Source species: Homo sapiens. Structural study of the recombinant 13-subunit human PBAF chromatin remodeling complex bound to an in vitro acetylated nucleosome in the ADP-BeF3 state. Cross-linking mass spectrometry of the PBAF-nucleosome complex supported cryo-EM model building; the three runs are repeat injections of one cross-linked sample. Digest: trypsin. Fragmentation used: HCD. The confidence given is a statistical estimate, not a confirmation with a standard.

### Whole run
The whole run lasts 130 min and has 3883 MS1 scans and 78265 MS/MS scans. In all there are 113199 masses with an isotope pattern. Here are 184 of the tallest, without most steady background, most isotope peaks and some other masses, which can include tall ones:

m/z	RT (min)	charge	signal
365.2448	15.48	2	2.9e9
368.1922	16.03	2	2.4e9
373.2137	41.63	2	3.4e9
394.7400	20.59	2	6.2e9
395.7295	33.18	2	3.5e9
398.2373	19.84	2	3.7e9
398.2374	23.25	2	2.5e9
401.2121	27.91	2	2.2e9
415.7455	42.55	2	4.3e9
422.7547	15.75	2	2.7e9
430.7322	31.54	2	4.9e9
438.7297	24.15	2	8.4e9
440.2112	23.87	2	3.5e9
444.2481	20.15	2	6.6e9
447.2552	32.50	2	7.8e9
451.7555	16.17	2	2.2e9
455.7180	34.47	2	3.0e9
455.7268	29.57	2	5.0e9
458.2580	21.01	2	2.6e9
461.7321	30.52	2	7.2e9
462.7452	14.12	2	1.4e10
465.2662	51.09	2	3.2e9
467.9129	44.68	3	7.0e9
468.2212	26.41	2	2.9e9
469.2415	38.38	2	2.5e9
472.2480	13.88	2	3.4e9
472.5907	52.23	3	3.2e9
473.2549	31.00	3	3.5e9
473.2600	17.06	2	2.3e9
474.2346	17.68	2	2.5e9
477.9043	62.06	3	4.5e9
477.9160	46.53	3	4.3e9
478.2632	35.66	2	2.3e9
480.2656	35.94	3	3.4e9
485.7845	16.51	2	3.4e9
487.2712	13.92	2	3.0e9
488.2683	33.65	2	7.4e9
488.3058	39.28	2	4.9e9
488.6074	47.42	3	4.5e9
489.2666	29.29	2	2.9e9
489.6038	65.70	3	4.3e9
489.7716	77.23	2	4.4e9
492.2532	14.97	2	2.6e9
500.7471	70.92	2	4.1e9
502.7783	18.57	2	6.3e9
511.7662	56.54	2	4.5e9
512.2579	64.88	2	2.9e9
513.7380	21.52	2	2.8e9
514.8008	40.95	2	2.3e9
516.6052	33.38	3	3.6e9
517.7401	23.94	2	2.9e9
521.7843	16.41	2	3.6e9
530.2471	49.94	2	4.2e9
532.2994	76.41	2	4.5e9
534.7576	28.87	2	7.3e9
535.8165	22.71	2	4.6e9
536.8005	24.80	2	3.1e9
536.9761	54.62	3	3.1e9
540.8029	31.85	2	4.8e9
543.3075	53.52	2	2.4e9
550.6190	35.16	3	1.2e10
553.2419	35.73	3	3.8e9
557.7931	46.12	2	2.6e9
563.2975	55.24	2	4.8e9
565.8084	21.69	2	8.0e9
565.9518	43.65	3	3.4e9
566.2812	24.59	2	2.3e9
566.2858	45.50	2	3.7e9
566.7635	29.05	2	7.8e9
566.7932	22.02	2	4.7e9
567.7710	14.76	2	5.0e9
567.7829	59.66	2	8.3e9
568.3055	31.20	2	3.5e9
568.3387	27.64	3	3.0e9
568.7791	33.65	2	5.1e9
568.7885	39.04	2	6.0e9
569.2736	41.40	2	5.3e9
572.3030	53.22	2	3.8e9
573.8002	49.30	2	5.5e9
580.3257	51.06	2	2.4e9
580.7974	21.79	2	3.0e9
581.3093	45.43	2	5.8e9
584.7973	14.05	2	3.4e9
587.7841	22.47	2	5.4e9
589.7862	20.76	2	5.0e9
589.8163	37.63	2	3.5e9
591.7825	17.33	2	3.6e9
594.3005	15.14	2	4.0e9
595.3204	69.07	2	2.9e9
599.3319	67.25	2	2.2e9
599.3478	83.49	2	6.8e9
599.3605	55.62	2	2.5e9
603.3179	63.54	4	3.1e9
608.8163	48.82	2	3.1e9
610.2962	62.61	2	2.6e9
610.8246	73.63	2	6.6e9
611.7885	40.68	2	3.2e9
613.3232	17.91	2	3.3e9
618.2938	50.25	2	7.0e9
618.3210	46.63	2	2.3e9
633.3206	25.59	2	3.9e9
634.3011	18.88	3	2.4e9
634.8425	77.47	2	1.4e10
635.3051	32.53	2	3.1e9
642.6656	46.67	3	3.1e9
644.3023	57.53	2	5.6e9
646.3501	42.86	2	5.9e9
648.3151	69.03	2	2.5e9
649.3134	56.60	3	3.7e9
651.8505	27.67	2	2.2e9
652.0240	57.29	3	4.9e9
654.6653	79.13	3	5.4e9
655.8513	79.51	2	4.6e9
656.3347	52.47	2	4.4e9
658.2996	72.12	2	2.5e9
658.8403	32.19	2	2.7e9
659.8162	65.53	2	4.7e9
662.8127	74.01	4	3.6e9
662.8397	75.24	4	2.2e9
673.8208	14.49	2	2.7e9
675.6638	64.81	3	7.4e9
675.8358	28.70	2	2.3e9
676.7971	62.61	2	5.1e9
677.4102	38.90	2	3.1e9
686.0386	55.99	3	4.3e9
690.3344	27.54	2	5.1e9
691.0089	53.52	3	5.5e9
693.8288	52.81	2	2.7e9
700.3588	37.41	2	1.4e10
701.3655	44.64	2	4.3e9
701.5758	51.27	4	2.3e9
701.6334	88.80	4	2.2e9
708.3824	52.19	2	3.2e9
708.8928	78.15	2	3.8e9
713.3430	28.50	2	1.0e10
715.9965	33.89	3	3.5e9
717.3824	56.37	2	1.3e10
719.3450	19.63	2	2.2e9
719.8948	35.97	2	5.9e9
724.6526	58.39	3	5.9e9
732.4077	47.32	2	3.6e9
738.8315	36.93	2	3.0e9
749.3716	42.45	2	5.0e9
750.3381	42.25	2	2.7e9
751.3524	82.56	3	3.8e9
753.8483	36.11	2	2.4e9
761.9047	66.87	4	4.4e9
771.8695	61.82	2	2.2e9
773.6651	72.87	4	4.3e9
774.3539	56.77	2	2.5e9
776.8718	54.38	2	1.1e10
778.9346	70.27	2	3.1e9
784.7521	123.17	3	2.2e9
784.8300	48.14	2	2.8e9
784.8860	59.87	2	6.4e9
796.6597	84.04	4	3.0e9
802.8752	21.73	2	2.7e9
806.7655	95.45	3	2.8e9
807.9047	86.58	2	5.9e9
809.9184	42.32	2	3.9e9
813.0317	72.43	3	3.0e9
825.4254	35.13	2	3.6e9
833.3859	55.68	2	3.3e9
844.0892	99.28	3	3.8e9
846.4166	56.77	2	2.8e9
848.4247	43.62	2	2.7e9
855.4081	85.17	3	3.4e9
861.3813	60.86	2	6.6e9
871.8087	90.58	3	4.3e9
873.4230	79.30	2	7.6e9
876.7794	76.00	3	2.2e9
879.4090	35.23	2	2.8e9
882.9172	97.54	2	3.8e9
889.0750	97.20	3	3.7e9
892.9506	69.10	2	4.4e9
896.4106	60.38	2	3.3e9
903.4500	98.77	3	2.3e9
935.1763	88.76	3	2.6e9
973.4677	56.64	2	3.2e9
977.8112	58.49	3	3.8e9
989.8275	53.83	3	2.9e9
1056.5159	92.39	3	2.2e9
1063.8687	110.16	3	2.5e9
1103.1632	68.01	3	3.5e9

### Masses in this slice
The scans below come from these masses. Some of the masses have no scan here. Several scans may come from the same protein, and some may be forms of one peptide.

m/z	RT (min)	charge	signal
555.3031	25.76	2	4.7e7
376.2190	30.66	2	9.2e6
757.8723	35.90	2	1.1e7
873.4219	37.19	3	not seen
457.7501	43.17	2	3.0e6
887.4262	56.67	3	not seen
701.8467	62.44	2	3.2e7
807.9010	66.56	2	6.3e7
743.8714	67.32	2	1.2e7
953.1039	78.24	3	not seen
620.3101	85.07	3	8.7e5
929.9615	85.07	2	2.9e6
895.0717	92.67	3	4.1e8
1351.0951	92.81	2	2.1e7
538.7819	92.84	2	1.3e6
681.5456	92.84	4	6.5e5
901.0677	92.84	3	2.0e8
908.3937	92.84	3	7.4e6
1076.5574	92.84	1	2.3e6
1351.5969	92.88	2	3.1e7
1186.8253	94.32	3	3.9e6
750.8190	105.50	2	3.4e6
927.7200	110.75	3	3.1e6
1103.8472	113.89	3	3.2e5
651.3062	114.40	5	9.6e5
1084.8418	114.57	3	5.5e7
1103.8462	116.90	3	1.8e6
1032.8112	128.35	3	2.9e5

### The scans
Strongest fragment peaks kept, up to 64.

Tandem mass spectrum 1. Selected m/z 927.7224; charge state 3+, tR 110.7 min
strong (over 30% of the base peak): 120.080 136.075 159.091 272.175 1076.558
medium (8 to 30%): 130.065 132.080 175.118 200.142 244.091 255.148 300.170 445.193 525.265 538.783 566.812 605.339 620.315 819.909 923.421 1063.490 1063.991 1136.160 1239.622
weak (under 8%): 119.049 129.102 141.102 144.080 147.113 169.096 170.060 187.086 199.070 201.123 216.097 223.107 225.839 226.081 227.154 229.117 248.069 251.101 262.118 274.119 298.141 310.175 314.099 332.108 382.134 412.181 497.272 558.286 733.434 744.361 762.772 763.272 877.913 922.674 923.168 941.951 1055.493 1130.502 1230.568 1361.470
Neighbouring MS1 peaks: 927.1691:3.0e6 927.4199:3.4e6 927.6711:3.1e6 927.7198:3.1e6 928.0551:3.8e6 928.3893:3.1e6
Possible sequences:
- SC[+57.0215]ETS[+79.9663]SQDLGFSYYPAENLIEYK: 20%
- SC[+57.0215]ETSS[+79.9663]QDLGFSYYPAENLIEYK: 10%
- S[+79.9663]C[+57.0215]ETSSQDLGFSYYPAENLIEYK: 10%
- SC[+57.0215]ETSSQDLGFS[+79.9663]YYPAENLIEYK: 5%
The doubt is over which residue is modified.
Matched peaks (best match):
mz,ion
120.080,F immonium
129.102,y(1)-H2O
136.075,Y immonium
147.113,y(1)
248.069,b(2)
298.141,internal PAE
310.175,y(2)
412.181,internal PAEN
525.265,internal PAENL
538.783,y(9)^2+
620.315,y(10)^2+
1076.558,y(9)
1239.622,y(10)
1361.470,b(12)-H2O

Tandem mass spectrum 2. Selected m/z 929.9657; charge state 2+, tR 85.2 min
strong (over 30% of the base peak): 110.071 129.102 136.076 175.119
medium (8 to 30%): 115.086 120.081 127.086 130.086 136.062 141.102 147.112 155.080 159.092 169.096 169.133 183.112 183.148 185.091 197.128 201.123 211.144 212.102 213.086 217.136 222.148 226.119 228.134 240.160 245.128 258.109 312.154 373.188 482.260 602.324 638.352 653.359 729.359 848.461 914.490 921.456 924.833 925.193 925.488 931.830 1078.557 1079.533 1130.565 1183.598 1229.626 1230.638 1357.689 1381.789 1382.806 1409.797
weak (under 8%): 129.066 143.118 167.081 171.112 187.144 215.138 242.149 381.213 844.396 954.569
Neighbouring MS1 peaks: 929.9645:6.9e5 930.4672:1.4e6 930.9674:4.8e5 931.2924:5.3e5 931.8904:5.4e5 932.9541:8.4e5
Possible sequences:
- MLQEQVSEYLGVTSFK: 99%
Matched peaks:
mz,ion
120.081,F immonium
129.102,y(1)-H2O
130.086,y(1)-NH3
136.076,Y immonium
147.112,y(1)
217.136,a(2)
245.128,b(2)
373.188,b(3)
381.213,y(3)
482.260,y(4)
638.352,y(6)
729.359,b(6)
914.490,y(8)
921.456,precursor-NH3^2+
1130.565,y(10)
1229.626,y(11)
1230.638,y(11) 13C
1357.689,y(12)

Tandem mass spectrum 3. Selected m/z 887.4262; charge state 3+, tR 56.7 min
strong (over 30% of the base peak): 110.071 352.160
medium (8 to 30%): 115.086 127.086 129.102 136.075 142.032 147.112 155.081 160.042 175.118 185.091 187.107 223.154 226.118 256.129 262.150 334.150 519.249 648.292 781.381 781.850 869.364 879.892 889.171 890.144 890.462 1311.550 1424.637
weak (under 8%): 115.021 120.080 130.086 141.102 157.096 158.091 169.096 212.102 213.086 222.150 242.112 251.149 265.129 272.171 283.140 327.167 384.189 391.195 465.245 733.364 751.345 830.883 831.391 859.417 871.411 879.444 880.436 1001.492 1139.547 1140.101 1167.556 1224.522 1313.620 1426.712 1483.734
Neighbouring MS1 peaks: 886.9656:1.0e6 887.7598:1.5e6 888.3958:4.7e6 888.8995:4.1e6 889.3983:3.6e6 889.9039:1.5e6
Possible sequences:
- [+42.0106]-AAAAGPGAALSPRPC[+57.0215]DSDPATPGAQSPK: 60%
Matched peaks:
mz,ion
129.102,y(1)-H2O
130.086,y(1)-NH3
147.112,y(1)
157.096,a(2)
185.091,b(2)
256.129,b(3)
327.167,b(4)
384.189,b(5)
1167.556,y(24)^2+

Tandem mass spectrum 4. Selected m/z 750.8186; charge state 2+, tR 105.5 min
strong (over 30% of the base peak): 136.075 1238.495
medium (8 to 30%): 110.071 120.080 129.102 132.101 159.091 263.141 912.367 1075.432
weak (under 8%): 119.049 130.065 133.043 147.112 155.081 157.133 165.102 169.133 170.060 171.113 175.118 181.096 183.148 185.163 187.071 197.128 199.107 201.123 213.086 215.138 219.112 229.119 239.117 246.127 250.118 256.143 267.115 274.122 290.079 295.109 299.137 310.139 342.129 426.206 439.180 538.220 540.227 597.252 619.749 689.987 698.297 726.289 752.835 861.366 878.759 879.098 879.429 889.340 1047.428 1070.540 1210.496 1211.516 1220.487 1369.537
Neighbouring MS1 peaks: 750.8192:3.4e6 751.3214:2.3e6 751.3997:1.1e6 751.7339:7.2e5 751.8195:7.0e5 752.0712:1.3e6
Possible sequences:
- WPPDETGEYYML: 60%
Matched peaks:
mz,ion
132.101,y(1)
136.075,Y immonium
159.091,W immonium
187.071,internal GE
213.086,internal PD
256.143,a(2)
263.141,y(2)
267.115,internal YM-CO
295.109,internal YM
310.139,internal PPD
342.129,internal PDE
426.206,y(3)
439.180,internal PPDE
540.227,internal PPDET
597.252,internal PPDETG
912.367,b(8)
1075.432,b(9)
1210.496,a(10)
1220.487,b(10)-H2O
1238.495,b(10)
1369.537,b(11)

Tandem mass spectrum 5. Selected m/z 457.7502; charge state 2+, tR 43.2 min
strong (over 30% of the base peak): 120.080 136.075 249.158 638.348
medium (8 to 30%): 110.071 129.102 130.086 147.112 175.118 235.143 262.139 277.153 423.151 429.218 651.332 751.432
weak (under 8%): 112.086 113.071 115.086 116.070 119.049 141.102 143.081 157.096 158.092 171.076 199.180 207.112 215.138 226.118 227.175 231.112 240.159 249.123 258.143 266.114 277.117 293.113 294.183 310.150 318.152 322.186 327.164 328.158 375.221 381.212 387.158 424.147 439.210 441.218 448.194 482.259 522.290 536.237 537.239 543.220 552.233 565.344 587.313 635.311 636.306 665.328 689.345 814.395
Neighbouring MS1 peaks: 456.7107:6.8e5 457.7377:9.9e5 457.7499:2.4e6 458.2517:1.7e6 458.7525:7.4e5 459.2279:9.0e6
Against scan 2, this peptide measures about 944.43 Da lighter. Shared peaks include that scan's y(1), y(3), y(4) and y(6).
Possible sequences:
- YLGVTSFK: 99%
Matched peaks:
mz,ion
120.080,F immonium
129.102,y(1)-H2O
130.086,y(1)-NH3
136.075,Y immonium
147.112,y(1)
157.096,internal GV
249.158,a(2)
258.143,internal GVT
277.153,b(2)
294.183,y(2)
381.212,y(3)
482.259,y(4)
638.348,y(6)
751.432,y(7)

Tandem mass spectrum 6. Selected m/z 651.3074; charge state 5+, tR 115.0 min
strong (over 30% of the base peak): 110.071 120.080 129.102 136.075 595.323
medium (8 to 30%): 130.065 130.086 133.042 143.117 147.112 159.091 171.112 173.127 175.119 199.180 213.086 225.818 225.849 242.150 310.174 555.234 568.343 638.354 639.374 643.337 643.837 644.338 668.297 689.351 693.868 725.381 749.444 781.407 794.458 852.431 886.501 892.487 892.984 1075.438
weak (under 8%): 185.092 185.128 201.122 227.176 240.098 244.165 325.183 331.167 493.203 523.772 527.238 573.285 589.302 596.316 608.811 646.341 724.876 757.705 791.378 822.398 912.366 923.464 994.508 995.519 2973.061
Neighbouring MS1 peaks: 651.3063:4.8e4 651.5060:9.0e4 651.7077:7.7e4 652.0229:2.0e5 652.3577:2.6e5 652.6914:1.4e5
Possible sequences:
- WPPDETGEYYMLQEQVSEYLGVTSFKR: 60%
Matched peaks:
mz,ion
120.080,F immonium
136.075,Y immonium
159.091,W immonium
175.119,y(1)
638.354,y(5)
643.837,y(11)^2+
794.458,y(7)
912.366,b(8)
1075.438,b(9)

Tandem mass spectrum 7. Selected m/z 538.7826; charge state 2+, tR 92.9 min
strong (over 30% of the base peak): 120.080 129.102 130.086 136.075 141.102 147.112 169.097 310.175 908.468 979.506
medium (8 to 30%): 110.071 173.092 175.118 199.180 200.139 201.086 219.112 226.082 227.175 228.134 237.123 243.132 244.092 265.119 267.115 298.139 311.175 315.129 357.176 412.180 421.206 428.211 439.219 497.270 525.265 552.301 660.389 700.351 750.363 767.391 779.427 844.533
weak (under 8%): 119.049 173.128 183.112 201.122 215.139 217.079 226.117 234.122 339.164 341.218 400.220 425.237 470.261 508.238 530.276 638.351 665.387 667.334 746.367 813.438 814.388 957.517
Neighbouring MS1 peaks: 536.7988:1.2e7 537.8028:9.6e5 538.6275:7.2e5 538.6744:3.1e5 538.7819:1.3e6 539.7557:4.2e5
Possible sequences:
- PAENLIEYK: 99%
Matched peaks:
mz,ion
129.102,y(1)-H2O
130.086,y(1)-NH3
136.075,Y immonium
141.102,a(2)
147.112,y(1)
169.097,b(2)
173.092,internal AE-CO
199.180,internal LI-CO
200.139,internal NL-CO
201.086,internal AE
215.139,internal IE-CO
226.082,internal EN-H2O
227.175,internal LI
228.134,internal NL
243.132,internal IE
244.092,internal EN
298.139,b(3)
310.175,y(2)
315.129,internal AEN
339.164,internal ENL-H2O
341.218,internal NLI
357.176,internal ENL
412.180,b(4)
421.206,y(3)-H2O
428.211,internal AENL
439.219,y(3)
470.261,internal ENLI
497.270,a(5)
508.238,b(5)-NH3
525.265,b(5)
552.301,y(4)
638.351,b(6)
665.387,y(5)
750.363,b(7)-NH3
767.391,b(7)
779.427,y(6)
908.468,y(7)
979.506,y(8)

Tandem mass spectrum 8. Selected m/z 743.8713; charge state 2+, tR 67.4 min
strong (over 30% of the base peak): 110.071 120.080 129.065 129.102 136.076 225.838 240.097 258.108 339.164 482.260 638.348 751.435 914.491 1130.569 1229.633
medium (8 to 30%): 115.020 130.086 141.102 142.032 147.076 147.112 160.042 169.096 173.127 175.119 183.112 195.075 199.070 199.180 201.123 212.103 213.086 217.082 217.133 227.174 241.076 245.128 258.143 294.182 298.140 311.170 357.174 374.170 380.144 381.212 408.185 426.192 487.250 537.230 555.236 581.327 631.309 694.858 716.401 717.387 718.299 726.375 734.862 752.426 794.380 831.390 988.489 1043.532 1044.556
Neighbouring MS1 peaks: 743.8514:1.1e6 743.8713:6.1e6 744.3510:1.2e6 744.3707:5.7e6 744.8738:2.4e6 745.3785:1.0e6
Compared with scan 2, the neutral mass is about 372.19 Da lighter. The peaks in common include that scan's y(1), y(3), y(4), y(6), y(8), y(10) and y(11). Shifted by that mass: that scan's b(6) to 357.174 (b(3) here).
Possible sequences:
- EQVSEYLGVTSFK: 99%
Matched peaks:
mz,ion
120.080,F immonium
129.102,y(1)-H2O
130.086,y(1)-NH3
136.076,Y immonium
147.112,y(1)
173.127,internal VT-CO
183.112,internal VT-H2O
199.070,internal SE-H2O
201.123,internal VT
217.082,internal SE
240.097,b(2)-H2O
258.108,b(2)
258.143,internal GVT
294.182,y(2)
339.164,b(3)-H2O
357.174,b(3)
380.144,internal SEY
381.212,y(3)
426.192,b(4)-H2O
482.260,y(4)
555.236,b(5)-H2O
581.327,y(5)
638.348,y(6)
718.299,b(6)-H2O
734.862,precursor-H2O^2+
751.435,y(7)
831.390,b(7)-H2O
914.491,y(8)
1043.532,y(9)
1130.569,y(10)
1229.633,y(11)

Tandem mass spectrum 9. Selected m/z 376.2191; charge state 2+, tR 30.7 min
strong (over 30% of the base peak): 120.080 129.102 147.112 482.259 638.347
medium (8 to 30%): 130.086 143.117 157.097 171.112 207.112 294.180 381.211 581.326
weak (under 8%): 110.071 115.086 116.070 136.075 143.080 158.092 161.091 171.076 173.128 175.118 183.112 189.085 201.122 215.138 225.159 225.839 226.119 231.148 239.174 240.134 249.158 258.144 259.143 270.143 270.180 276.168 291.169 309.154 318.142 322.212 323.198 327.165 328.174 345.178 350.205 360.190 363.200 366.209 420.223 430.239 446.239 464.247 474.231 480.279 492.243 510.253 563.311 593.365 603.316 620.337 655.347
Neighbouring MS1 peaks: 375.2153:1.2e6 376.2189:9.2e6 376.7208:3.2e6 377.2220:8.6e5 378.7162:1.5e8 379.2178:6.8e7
Compared with scan 5, the neutral mass is about 163.06 Da lighter. The peaks in common include scan 5's y(1), y(2), y(3), y(4) and y(6).
Possible sequences:
- LGVTSFK: 99%
Matched peaks:
mz,ion
120.080,F immonium
129.102,y(1)-H2O
130.086,y(1)-NH3
143.117,a(2)
147.112,y(1)
157.097,internal GV
161.091,internal TS-CO
171.076,internal TS-H2O
171.112,b(2)
173.128,internal VT-CO
183.112,internal VT-H2O
189.085,internal TS
201.122,internal VT
240.134,internal GVT-H2O
258.144,internal GVT
270.180,b(3)
276.168,y(2)-H2O
291.169,y(5)^2+
294.180,y(2)
363.200,y(3)-H2O
381.211,y(3)
464.247,y(4)-H2O
482.259,y(4)
563.311,y(5)-H2O
581.326,y(5)
620.337,y(6)-H2O
638.347,y(6)

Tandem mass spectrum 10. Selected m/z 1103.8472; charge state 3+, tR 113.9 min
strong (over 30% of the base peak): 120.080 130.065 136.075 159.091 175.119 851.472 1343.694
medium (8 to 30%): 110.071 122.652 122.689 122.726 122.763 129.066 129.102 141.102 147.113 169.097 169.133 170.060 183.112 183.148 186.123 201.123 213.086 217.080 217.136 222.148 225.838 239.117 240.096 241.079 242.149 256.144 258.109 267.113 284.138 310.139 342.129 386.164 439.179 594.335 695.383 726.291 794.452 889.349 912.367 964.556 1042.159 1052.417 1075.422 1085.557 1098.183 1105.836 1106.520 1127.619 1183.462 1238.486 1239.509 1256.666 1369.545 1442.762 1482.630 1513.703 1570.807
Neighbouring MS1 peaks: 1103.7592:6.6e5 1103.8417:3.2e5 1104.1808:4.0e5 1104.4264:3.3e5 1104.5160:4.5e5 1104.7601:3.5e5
Possible sequences:
- WPPDETGEYYMLQEQVSEYLGVTSFK[+57.0215]R: 70%
Matched peaks:
mz,ion
120.080,F immonium
136.075,Y immonium
159.091,W immonium
175.119,y(1)
183.112,internal VT-H2O
201.123,internal VT
213.086,internal PD
217.080,internal SE
240.096,internal QE-H2O
242.149,internal LQ
256.144,a(2)
258.109,internal QE
284.138,b(2)
310.139,internal PPD
342.129,internal PDE
386.164,internal QEQ
439.179,internal PPDE
594.335,y(4)
695.383,y(5)
794.452,y(6)
851.472,y(7)
912.367,b(8)
964.556,y(8)
1075.422,b(9)
1098.183,precursor-NH3^3+
1127.619,y(9)
1238.486,b(10)
1256.666,y(10)
1343.694,y(11)
1369.545,b(11)
1442.762,y(12)
1482.630,b(12)
1513.703,y(25)^2+
1570.807,y(13)

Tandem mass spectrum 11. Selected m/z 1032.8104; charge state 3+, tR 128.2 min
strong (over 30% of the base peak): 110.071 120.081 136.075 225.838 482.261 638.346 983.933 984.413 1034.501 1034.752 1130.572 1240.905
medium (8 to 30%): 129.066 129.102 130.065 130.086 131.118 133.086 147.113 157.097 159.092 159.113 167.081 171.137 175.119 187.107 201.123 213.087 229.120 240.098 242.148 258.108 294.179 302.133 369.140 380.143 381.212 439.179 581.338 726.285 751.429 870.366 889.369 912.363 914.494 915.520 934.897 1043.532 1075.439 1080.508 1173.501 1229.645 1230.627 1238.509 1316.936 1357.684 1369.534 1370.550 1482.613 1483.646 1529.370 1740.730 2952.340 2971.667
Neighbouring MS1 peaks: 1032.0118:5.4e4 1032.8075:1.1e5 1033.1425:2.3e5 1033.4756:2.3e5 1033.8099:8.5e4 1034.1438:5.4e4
Compared with scan 2, this peptide measures about 1237.49 Da heavier. Shared peaks include that scan's y(1), y(3), y(4), y(6), y(8), y(10), y(11) and y(12). Moved by the same mass: that scan's b(2) to 1482.613 (b(12) here).
Possible sequences:
- WPPDETGEYYMLQEQVSEYLGVTSFK: 99%
Matched peaks:
mz,ion
120.081,F immonium
129.102,y(1)-H2O
130.086,y(1)-NH3
136.075,Y immonium
147.113,y(1)
157.097,internal GV
159.092,W immonium
159.113,internal VS-CO
187.107,internal VS
201.123,internal VT
213.087,internal PD
240.098,internal QE-H2O
242.148,internal LQ
258.108,internal QE
294.179,y(2)
380.143,internal SEY
381.212,y(3)
439.179,internal PPDE
482.261,y(4)
581.338,y(5)
638.346,y(6)
751.429,y(7)
912.363,b(8)
914.494,y(8)
1043.532,y(9)
1075.439,b(9)
1130.572,y(10)
1229.645,y(11)
1238.509,b(10)
1357.684,y(12)
1369.534,b(11)
1482.613,b(12)

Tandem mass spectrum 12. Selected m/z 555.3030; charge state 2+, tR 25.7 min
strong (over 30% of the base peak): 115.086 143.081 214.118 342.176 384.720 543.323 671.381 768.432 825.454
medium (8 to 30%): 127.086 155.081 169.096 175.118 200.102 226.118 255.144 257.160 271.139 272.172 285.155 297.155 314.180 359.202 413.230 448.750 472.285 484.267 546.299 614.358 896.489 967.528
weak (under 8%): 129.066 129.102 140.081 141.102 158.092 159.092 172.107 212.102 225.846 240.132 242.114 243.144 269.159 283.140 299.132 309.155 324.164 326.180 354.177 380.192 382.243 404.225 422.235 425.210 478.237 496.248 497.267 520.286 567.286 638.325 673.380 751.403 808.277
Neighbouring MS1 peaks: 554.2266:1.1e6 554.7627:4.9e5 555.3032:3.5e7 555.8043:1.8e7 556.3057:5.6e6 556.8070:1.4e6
Possible sequences:
- AAAAGPGAALSPR: 99%
Matched peaks:
mz,ion
115.086,a(2)
127.086,internal GP-CO
129.066,internal AG
143.081,b(2)
155.081,internal GP
158.092,y(1)-NH3
175.118,y(1)
200.102,internal AAG
212.102,internal GPG
214.118,b(3)
226.118,internal AGP
255.144,y(2)-NH3
257.160,a(4)
271.139,internal AAAG
272.172,y(2)
283.140,internal AGPG
285.155,b(4)
297.155,internal AAGP
314.180,a(5)
324.164,b(5)-H2O
342.176,b(5)
359.202,y(3)
384.720,y(8)^2+
404.225,y(9)-H2O^2+
413.230,y(9)^2+
448.750,y(10)^2+
472.285,y(4)
478.237,b(7)-H2O
484.267,y(11)^2+
496.248,b(7)
497.267,internal PGAALS
543.323,y(5)
546.299,precursor-H2O^2+
567.286,b(8)
614.358,y(6)
638.325,b(9)
671.381,y(7)
751.403,b(10)
768.432,y(8)
825.454,y(9)
896.489,y(10)
967.528,y(11)

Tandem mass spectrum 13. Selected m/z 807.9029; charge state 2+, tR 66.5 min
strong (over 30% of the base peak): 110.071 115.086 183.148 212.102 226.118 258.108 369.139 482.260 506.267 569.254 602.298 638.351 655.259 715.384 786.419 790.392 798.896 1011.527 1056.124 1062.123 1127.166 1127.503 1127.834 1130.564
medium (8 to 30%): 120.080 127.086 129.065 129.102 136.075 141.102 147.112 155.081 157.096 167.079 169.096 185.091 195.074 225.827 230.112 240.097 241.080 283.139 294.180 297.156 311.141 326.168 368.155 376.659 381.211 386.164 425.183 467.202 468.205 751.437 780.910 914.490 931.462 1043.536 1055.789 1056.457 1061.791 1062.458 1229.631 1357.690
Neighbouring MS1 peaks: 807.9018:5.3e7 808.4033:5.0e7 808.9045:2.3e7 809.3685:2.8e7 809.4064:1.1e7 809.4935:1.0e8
Compared with scan 8, this peptide measures about 128.06 Da heavier. The peaks in common include scan 8's y(3), y(4), y(6), y(7), y(8), y(9), y(10) and y(11). Moved by the same mass: scan 8's b(2) to 386.164 (b(3) here).
Possible sequences:
- QEQVSEYLGVTSFK: 99%
Matched peaks:
mz,ion
120.080,F immonium
129.102,y(1)-H2O
136.075,Y immonium
147.112,y(1)
230.112,a(2)
240.097,b(2)-H2O
241.080,b(2)-NH3
258.108,b(2)
294.180,y(2)
368.155,b(3)-H2O
369.139,b(3)-NH3
381.211,y(3)
386.164,b(3)
468.205,b(4)-NH3
482.260,y(4)
638.351,y(6)
751.437,y(7)
798.896,precursor-H2O^2+
914.490,y(8)
1043.536,y(9)
1130.564,y(10)
1229.631,y(11)
1357.690,y(12)

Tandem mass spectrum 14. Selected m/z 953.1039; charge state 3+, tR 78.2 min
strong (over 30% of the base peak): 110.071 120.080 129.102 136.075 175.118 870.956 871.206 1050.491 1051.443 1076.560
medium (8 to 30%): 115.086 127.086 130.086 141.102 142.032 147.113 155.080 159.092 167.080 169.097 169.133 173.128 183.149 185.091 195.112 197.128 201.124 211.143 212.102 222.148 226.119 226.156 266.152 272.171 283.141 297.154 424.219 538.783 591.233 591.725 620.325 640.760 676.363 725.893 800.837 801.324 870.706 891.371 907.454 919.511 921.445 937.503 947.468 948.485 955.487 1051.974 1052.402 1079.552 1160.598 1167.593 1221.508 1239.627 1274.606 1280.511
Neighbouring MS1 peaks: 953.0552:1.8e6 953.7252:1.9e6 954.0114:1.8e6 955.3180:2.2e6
Possible sequences:
- RSC[+57.0215]ETSSQDLGFSYYPAENLIEYK: 55%
Matched peaks:
mz,ion
120.080,F immonium
129.102,y(1)-H2O
130.086,y(1)-NH3
136.075,Y immonium
147.113,y(1)
538.783,y(9)^2+
800.837,b(14)-H2O^2+
801.324,b(14)-NH3^2+
891.371,b(15)^2+
1076.560,y(9)
1221.508,b(11)
1239.627,y(10)

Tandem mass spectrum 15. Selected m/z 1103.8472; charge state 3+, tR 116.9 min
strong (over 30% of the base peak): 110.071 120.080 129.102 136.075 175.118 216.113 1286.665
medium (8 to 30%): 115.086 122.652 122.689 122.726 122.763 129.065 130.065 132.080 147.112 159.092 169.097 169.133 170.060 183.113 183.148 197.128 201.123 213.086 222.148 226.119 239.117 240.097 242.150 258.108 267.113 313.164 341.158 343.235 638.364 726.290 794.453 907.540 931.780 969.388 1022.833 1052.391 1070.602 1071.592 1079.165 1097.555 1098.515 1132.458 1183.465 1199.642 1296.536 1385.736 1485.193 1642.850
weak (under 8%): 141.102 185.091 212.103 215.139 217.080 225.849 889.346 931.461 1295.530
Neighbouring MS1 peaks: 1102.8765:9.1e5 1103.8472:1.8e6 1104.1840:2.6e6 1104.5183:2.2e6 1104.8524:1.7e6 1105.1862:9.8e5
Possible sequences:
- [+57.0215]-WPPDETGEYYMLQEQVSEYLGVTSFKR: 65%
Matched peaks:
mz,ion
120.080,F immonium
136.075,Y immonium
159.092,W immonium
175.118,y(1)
183.113,internal VT-H2O
185.091,internal PD-CO
201.123,internal VT
213.086,internal PD
216.113,a(1)
217.080,internal SE
240.097,internal QE-H2O
242.150,internal LQ
258.108,internal QE
313.164,a(2)
341.158,b(2)
638.364,y(5)
794.453,y(7)
907.540,y(8)
969.388,b(8)
1070.602,y(9)
1132.458,b(9)
1199.642,y(10)
1286.665,y(11)
1295.530,b(10)
1296.536,b(10) 13C
1385.736,y(12)
1485.193,y(25)^2+
1642.850,y(14)

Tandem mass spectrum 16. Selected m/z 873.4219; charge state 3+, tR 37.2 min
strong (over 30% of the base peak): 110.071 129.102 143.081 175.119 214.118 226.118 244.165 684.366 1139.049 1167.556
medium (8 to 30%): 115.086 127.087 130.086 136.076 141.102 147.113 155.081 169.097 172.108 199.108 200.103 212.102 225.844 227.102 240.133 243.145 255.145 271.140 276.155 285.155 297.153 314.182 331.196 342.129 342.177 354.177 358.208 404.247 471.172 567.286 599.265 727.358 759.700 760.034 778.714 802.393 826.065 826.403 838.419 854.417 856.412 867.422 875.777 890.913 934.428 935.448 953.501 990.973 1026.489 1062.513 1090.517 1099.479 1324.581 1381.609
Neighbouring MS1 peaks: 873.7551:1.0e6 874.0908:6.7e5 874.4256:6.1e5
Against scan 12, the neutral mass is about 1508.65 Da heavier. Shared peaks include scan 12's b(2), b(3), b(4), b(5) and b(8). Shifted by that mass, divided by the ion's charge: that scan's y(8)^2+ to 1139.049 (y(23)^2+ here), y(9)^2+ to 1167.556 (y(24)^2+ here).
Possible sequences:
- AAAAGPGAALSPRPC[+57.0215]DSDPATPGAQSPK: 99%
Matched peaks:
mz,ion
115.086,a(2)
129.102,y(1)-H2O
130.086,y(1)-NH3
143.081,b(2)
147.113,y(1)
200.103,internal AAG
212.102,internal GPG
214.118,b(3)
226.118,internal AGP
244.165,y(2)
271.140,internal AAAG
285.155,b(4)
297.153,internal AAGP
314.182,a(5)
331.196,y(3)
342.177,b(5)
354.177,internal PGAQ
567.286,b(8)
684.366,y(7)
826.065,y(26)^3+
826.403,y(26)^3+ 13C
867.422,precursor-H2O^3+
890.913,y(17)^2+
934.428,y(18)^2+
953.501,y(10)
990.973,y(19)^2+
1026.489,y(20)^2+
1090.517,y(22)^2+
1139.049,y(23)^2+
1167.556,y(24)^2+

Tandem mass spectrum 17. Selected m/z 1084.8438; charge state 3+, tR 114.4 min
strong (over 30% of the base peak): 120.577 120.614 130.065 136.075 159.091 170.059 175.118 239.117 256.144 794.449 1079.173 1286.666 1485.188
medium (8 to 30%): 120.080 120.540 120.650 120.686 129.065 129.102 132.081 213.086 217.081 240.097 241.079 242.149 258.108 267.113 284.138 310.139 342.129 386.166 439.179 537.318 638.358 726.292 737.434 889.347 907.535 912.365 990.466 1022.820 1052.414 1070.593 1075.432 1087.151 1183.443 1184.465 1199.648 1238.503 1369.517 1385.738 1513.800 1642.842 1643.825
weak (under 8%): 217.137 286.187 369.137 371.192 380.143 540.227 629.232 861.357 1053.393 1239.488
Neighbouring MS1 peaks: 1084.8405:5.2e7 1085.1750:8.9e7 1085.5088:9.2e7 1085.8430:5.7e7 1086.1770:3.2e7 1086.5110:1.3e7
Compared with scan 11, this peptide measures about 156.10 Da heavier. Shared peaks include that scan's b(8), b(9), b(10) and b(11). Shifted by that mass: that scan's y(3) to 537.318 (y(4) here), y(4) to 638.358 (y(5) here), y(5) to 737.434 (y(6) here), y(6) to 794.449 (y(7) here), y(7) to 907.535 (y(8) here).
Possible sequences:
- WPPDETGEYYMLQEQVSEYLGVTSFKR: 99%
Matched peaks:
mz,ion
120.080,F immonium
136.075,Y immonium
159.091,W immonium
175.118,y(1)
213.086,internal PD
217.081,internal SE
240.097,internal QE-H2O
242.149,internal LQ
256.144,a(2)
258.108,internal QE
284.138,b(2)
286.187,y(2)-NH3
310.139,internal PPD
342.129,internal PDE
371.192,internal LQE
380.143,internal SEY
386.166,internal QEQ
439.179,internal PPDE
537.318,y(4)
540.227,internal PPDET
638.358,y(5)
737.434,y(6)
794.449,y(7)
907.535,y(8)
912.365,b(8)
990.466,y(25)^3+
1022.820,y(26)^3+
1070.593,y(9)
1075.432,b(9)
1079.173,precursor-NH3^3+
1199.648,y(10)
1238.503,b(10)
1286.666,y(11)
1369.517,b(11)
1385.738,y(12)
1485.188,y(25)^2+
1513.800,y(13)
1642.842,y(14)

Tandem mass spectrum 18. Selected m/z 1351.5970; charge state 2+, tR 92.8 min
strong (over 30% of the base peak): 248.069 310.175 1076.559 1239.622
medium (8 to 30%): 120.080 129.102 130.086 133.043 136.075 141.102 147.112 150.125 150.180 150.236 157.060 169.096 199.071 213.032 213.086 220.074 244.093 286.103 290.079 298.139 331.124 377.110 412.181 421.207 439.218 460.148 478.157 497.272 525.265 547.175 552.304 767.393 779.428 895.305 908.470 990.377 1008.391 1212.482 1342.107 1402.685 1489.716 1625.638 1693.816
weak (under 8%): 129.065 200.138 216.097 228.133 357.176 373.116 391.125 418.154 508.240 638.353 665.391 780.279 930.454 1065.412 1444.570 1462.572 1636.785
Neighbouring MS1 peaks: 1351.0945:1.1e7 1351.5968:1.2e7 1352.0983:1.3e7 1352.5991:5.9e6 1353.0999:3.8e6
Possible sequences:
- SC[+57.0215]ETSSQDLGFSYYPAENLIEYK picked at isotope +1: 99%
Matched peaks:
mz,ion
120.080,F immonium
129.102,y(1)-H2O
130.086,y(1)-NH3
133.043,C(cam) immonium
136.075,Y immonium
141.102,internal PA-CO
147.112,y(1)
169.096,internal PA
200.138,internal NL-CO
216.097,internal SQ
220.074,a(2)
228.133,internal NL
244.093,internal QD
248.069,b(2)
290.079,internal C[+57.0215]E
298.139,internal PAE
310.175,y(2)
331.124,internal SQD
357.176,internal QDL
373.116,internal C[+57.0215]ET-H2O
377.110,b(3)
391.125,internal C[+57.0215]ET
412.181,internal PAEN
418.154,internal SSQD
421.207,y(3)-H2O
439.218,y(3)
460.148,b(4)-H2O
478.157,b(4)
525.265,internal PAENL
547.175,b(5)-H2O
552.304,y(4)
638.353,internal PAENLI
665.391,y(5)
779.428,y(6)
780.279,b(7)
895.305,b(8)
908.470,y(7)
990.377,b(9)-H2O
1008.391,b(9)
1065.412,b(10)
1076.559,y(9)
1212.482,b(11)
1239.622,y(10)
1402.685,y(11)
1444.570,b(13)-H2O
1462.572,b(13)
1489.716,y(12)
1625.638,b(14)
1636.785,y(13)
1693.816,y(14)

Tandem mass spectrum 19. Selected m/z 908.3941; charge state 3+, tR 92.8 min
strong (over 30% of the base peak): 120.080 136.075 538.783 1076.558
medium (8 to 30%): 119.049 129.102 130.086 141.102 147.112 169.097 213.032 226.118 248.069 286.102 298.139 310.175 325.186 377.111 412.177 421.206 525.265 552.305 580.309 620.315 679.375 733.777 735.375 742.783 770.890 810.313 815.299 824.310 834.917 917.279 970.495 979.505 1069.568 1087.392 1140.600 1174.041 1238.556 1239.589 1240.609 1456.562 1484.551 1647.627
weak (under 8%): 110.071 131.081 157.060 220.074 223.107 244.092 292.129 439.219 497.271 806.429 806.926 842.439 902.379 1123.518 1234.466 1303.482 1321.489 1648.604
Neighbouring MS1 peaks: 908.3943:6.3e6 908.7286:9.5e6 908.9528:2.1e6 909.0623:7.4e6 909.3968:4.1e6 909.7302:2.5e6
Against scan 7, this peptide measures about 1646.61 Da heavier. The two peak together, so the shorter may have broken off the longer in the ion source. The peaks in common include scan 7's y(1), y(2), y(3), y(4) and y(8).
Possible sequences:
- SC[+57.0215]ETSSQDLGFSYYPAENLIEYK, carrying a sodium ion in place of a proton (+21.982 Da) at an undetermined site: 90%
Matched peaks:
mz,ion
120.080,F immonium
129.102,y(1)-H2O
130.086,y(1)-NH3
136.075,Y immonium
141.102,internal PA-CO
147.112,y(1)
169.097,internal PA
220.074,a(2)
244.092,internal EN
248.069,b(2)
292.129,internal GFS
298.139,internal PAE
310.175,y(2)
377.111,b(3)
421.206,y(3)-H2O
439.219,y(3)
525.265,internal PAENL
538.783,y(9)^2+
552.305,y(4)
620.315,y(10)^2+
917.279,b(8)
979.505,y(8)
1076.558,y(9)
1087.392,b(10)
1123.518,y(19)^2+
1174.041,y(20)^2+
1234.466,b(11)
1238.556,y(21)^2+
1303.482,b(12)-H2O
1321.489,b(12)
1456.562,a(13)
1484.551,b(13)
1647.627,b(14)

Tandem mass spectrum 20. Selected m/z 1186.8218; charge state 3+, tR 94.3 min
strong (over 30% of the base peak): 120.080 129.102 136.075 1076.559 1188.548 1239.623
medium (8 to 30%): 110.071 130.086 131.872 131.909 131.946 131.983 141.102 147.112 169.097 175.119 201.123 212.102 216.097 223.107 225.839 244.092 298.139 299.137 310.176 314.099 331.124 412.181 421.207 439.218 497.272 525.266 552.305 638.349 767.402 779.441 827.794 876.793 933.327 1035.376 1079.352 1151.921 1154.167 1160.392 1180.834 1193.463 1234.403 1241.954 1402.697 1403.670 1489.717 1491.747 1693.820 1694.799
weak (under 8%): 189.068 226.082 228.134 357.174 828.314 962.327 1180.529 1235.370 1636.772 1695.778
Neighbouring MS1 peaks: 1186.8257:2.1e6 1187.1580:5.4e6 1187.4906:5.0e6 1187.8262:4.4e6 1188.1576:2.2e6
Possible sequences:
- MGS[+79.9663]GDSSRSC[+57.0215]ETSSQDLGFSYYPAENLIEYK: 20%
- MGSGDS[+79.9663]SRSC[+57.0215]ETSSQDLGFSYYPAENLIEYK: 20%
- MGSGDSS[+79.9663]RSC[+57.0215]ETSSQDLGFSYYPAENLIEYK: 15%
- MGSGDSSRS[+79.9663]C[+57.0215]ETSSQDLGFSYYPAENLIEYK: 15%
The doubt is over which residue is modified.
Matched peaks (best match):
mz,ion
120.080,F immonium
129.102,y(1)-H2O
130.086,y(1)-NH3
136.075,Y immonium
141.102,internal PA-CO
147.112,y(1)
169.097,internal PA
189.068,b(2)
216.097,internal SQ
228.134,internal NL
244.092,internal QD
298.139,internal PAE
310.176,y(2)
331.124,internal SQD
357.174,internal QDL
412.181,internal PAEN
421.207,y(3)-H2O
439.218,y(3)
525.266,internal PAENL
552.305,y(4)
638.349,internal PAENLI
779.441,y(6)
827.794,b(16)-H3PO4^2+
876.793,b(16)^2+
933.327,b(17)^2+
1035.376,b(19)^2+
1076.559,y(9)
1151.921,b(21)-NH3^2+
1154.167,precursor-H3PO4^3+
1180.834,precursor-H2O^3+
1234.403,b(11)
1239.623,y(10)
1241.954,b(22)^2+
1402.697,y(11)
1489.717,y(12)
1636.772,y(13)
1693.820,y(14)

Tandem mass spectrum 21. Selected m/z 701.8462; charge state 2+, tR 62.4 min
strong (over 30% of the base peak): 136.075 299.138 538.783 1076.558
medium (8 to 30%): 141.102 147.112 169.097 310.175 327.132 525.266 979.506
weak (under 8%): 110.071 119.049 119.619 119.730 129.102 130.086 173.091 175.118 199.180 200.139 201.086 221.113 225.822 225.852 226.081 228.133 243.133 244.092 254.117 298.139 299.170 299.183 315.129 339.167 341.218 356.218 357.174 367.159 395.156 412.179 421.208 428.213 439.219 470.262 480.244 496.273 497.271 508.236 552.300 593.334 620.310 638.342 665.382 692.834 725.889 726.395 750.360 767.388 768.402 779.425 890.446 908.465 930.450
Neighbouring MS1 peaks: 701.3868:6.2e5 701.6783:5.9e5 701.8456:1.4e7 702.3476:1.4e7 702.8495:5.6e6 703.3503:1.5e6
Against scan 7, the neutral mass is about 326.13 Da heavier. Recurring here: that scan's y(1), y(2), y(3), y(4), y(5), y(6), y(7) and y(8).
Possible sequences:
- YYPAENLIEYK: 99%
Matched peaks:
mz,ion
129.102,y(1)-H2O
130.086,y(1)-NH3
136.075,Y immonium
141.102,internal PA-CO
147.112,y(1)
169.097,internal PA
173.091,internal AE-CO
200.139,internal NL-CO
201.086,internal AE
226.081,internal EN-H2O
228.133,internal NL
243.133,internal IE
244.092,internal EN
298.139,internal PAE
299.138,a(2)
310.175,y(2)
315.129,internal AEN
327.132,b(2)
339.167,internal ENL-H2O
341.218,internal NLI
356.218,internal LIE
357.174,internal ENL
412.179,internal PAEN
421.208,y(3)-H2O
428.213,internal AENL
439.219,y(3)
470.262,internal ENLI
525.266,internal PAENL
538.783,y(9)^2+
552.300,y(4)
620.310,y(10)^2+
665.382,y(5)
692.834,precursor-H2O^2+
779.425,y(6)
908.465,y(7)
979.506,y(8)
1076.558,y(9)

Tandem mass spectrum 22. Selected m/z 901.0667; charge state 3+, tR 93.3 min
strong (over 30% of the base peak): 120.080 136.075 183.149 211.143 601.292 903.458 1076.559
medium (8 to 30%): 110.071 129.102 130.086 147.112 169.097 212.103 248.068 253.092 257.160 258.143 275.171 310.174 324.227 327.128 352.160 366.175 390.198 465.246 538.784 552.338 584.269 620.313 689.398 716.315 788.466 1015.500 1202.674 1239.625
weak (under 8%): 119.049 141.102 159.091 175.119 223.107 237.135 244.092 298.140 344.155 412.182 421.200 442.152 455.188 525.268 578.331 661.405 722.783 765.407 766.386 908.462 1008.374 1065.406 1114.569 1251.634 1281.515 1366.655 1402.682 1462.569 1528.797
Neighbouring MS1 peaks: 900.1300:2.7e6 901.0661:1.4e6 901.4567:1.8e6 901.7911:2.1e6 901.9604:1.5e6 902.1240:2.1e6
Against scan 19, the neutral mass is about 21.98 Da lighter. The peaks in common include that scan's b(2), y(1), y(2), y(9), y(9)^2+ and y(10)^2+. Shifted by that mass: that scan's b(10) to 1065.406, b(13) to 1462.569.
Possible sequences:
- SC[+57.0215]ETSSQDLGFSYYPAENLIEYK: 90%
Matched peaks:
mz,ion
120.080,F immonium
129.102,y(1)-H2O
130.086,y(1)-NH3
136.075,Y immonium
147.112,y(1)
248.068,b(2)
298.140,internal PAE
310.174,y(2)
412.182,internal PAEN
421.200,y(3)-H2O
455.188,internal GFSY
538.784,y(9)^2+
620.313,y(10)^2+
908.462,y(7)
1065.406,b(10)
1076.559,y(9)
1239.625,y(10)
1281.515,b(12)-H2O
1402.682,y(11)
1462.569,b(13)

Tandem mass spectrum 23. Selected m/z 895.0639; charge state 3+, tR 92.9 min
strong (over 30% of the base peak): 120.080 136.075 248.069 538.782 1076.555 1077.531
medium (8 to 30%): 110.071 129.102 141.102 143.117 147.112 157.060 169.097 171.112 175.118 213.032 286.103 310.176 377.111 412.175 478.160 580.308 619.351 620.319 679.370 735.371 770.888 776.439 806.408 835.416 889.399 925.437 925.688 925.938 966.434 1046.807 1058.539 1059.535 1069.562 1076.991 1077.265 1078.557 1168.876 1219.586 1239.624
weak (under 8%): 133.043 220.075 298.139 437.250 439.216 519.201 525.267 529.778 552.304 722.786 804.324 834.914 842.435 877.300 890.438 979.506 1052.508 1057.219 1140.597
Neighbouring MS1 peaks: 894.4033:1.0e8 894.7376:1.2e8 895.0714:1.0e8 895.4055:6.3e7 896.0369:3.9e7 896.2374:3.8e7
Possible sequences:
- SC[+57.0215]ETSSQD[-18.0106]LGFSYYPAENLIEYK: 15%
- SC[+57.0215]ETS[-18.0106]SQDLGFSYYPAENLIEYK: 10%
- SC[+57.0215]ETSS[-18.0106]QDLGFSYYPAENLIEYK: 10%
The doubt is over which residue is modified.
Matched peaks (best match):
mz,ion
120.080,F immonium
129.102,y(1)-H2O
133.043,C(cam) immonium
136.075,Y immonium
141.102,internal PA-CO
143.117,internal LG-CO
147.112,y(1)
169.097,internal PA
171.112,internal LG
220.075,a(2)
248.069,b(2)
298.139,internal PAE
310.176,y(2)
377.111,b(3)
439.216,y(3)
478.160,b(4)
525.267,internal PAENL
529.778,y(9)-H2O^2+
538.782,y(9)^2+
552.304,y(4)
620.319,y(10)^2+
877.300,b(8)
889.399,precursor-NH3^3+
979.506,y(8)
1058.539,y(9)-H2O
1059.535,y(9)-NH3
1076.555,y(9)
1239.624,y(10)

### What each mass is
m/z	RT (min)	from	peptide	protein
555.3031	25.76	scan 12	AAAAGPGAALSPR	PHF10
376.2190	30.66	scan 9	LGVTSFK	PHF10
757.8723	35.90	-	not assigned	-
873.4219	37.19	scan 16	AAAAGPGAALSPRPC[+57.0215]DSDPATPGAQSPK	PHF10
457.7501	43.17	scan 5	YLGVTSFK	PHF10
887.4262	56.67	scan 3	[+42.0106]-AAAAGPGAALSPRPC[+57.0215]DSDPATPGAQSPK (uncertain)	PHF10, if the peptide is right
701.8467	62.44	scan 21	YYPAENLIEYK	PHF10
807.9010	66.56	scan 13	QEQVSEYLGVTSFK	PHF10
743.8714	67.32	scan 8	EQVSEYLGVTSFK	PHF10
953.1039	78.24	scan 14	RSC[+57.0215]ETSSQDLGFSYYPAENLIEYK (uncertain)	PHF10, if the peptide is right
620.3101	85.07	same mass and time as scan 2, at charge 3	MLQEQVSEYLGVTSFK	PHF10
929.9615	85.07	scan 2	MLQEQVSEYLGVTSFK	PHF10
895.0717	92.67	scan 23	SC[+57.0215]ETSSQD[-18.0106]LGFSYYPAENLIEYK (only a guess)	PHF10, if the peptide is right
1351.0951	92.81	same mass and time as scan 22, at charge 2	SC[+57.0215]ETSSQDLGFSYYPAENLIEYK	PHF10
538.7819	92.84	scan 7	PAENLIEYK	PHF10
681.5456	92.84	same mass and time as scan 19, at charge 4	SC[+57.0215]ETSSQDLGFSYYPAENLIEYK with a sodium ion in place of a proton (+21.982 Da) (unlocalised)	PHF10
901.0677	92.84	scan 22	SC[+57.0215]ETSSQDLGFSYYPAENLIEYK	PHF10
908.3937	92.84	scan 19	SC[+57.0215]ETSSQDLGFSYYPAENLIEYK + a sodium ion in place of a proton (+21.982 Da) (site open)	PHF10
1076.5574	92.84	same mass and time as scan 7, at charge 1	PAENLIEYK	PHF10
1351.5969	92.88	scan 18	SC[+57.0215]ETSSQDLGFSYYPAENLIEYK picked at isotope +1	PHF10
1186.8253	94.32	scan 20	MGS[+79.9663]GDSSRSC[+57.0215]ETSSQDLGFSYYPAENLIEYK (only a guess)	PHF10, if the peptide is right
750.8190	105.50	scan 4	WPPDETGEYYML (uncertain)	PHF10, if the peptide is right
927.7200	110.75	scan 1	SC[+57.0215]ETS[+79.9663]SQDLGFSYYPAENLIEYK (only a guess)	PHF10, if the peptide is right
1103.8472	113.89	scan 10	WPPDETGEYYMLQEQVSEYLGVTSFK[+57.0215]R (uncertain)	PHF10, if the peptide is right
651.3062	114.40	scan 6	WPPDETGEYYMLQEQVSEYLGVTSFKR (uncertain)	PHF10, if the peptide is right
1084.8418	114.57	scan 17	WPPDETGEYYMLQEQVSEYLGVTSFKR	PHF10
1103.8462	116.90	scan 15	[+57.0215]-WPPDETGEYYMLQEQVSEYLGVTSFKR (uncertain)	PHF10, if the peptide is right
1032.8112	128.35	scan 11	WPPDETGEYYMLQEQVSEYLGVTSFK	PHF10

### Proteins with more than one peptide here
- Scans 2, 5, 7, 8, 9, 11, 12, 13, 16, 17, 18, 19, 21 and 22: 12 peptides of PHD finger protein 10 (PHF10, Q8WUB8). These scans cover residues 2-29 and 56-105 of its 498 residues. Scans 1, 3, 4, 6, 10, 14, 15, 20 and 23 may belong here too.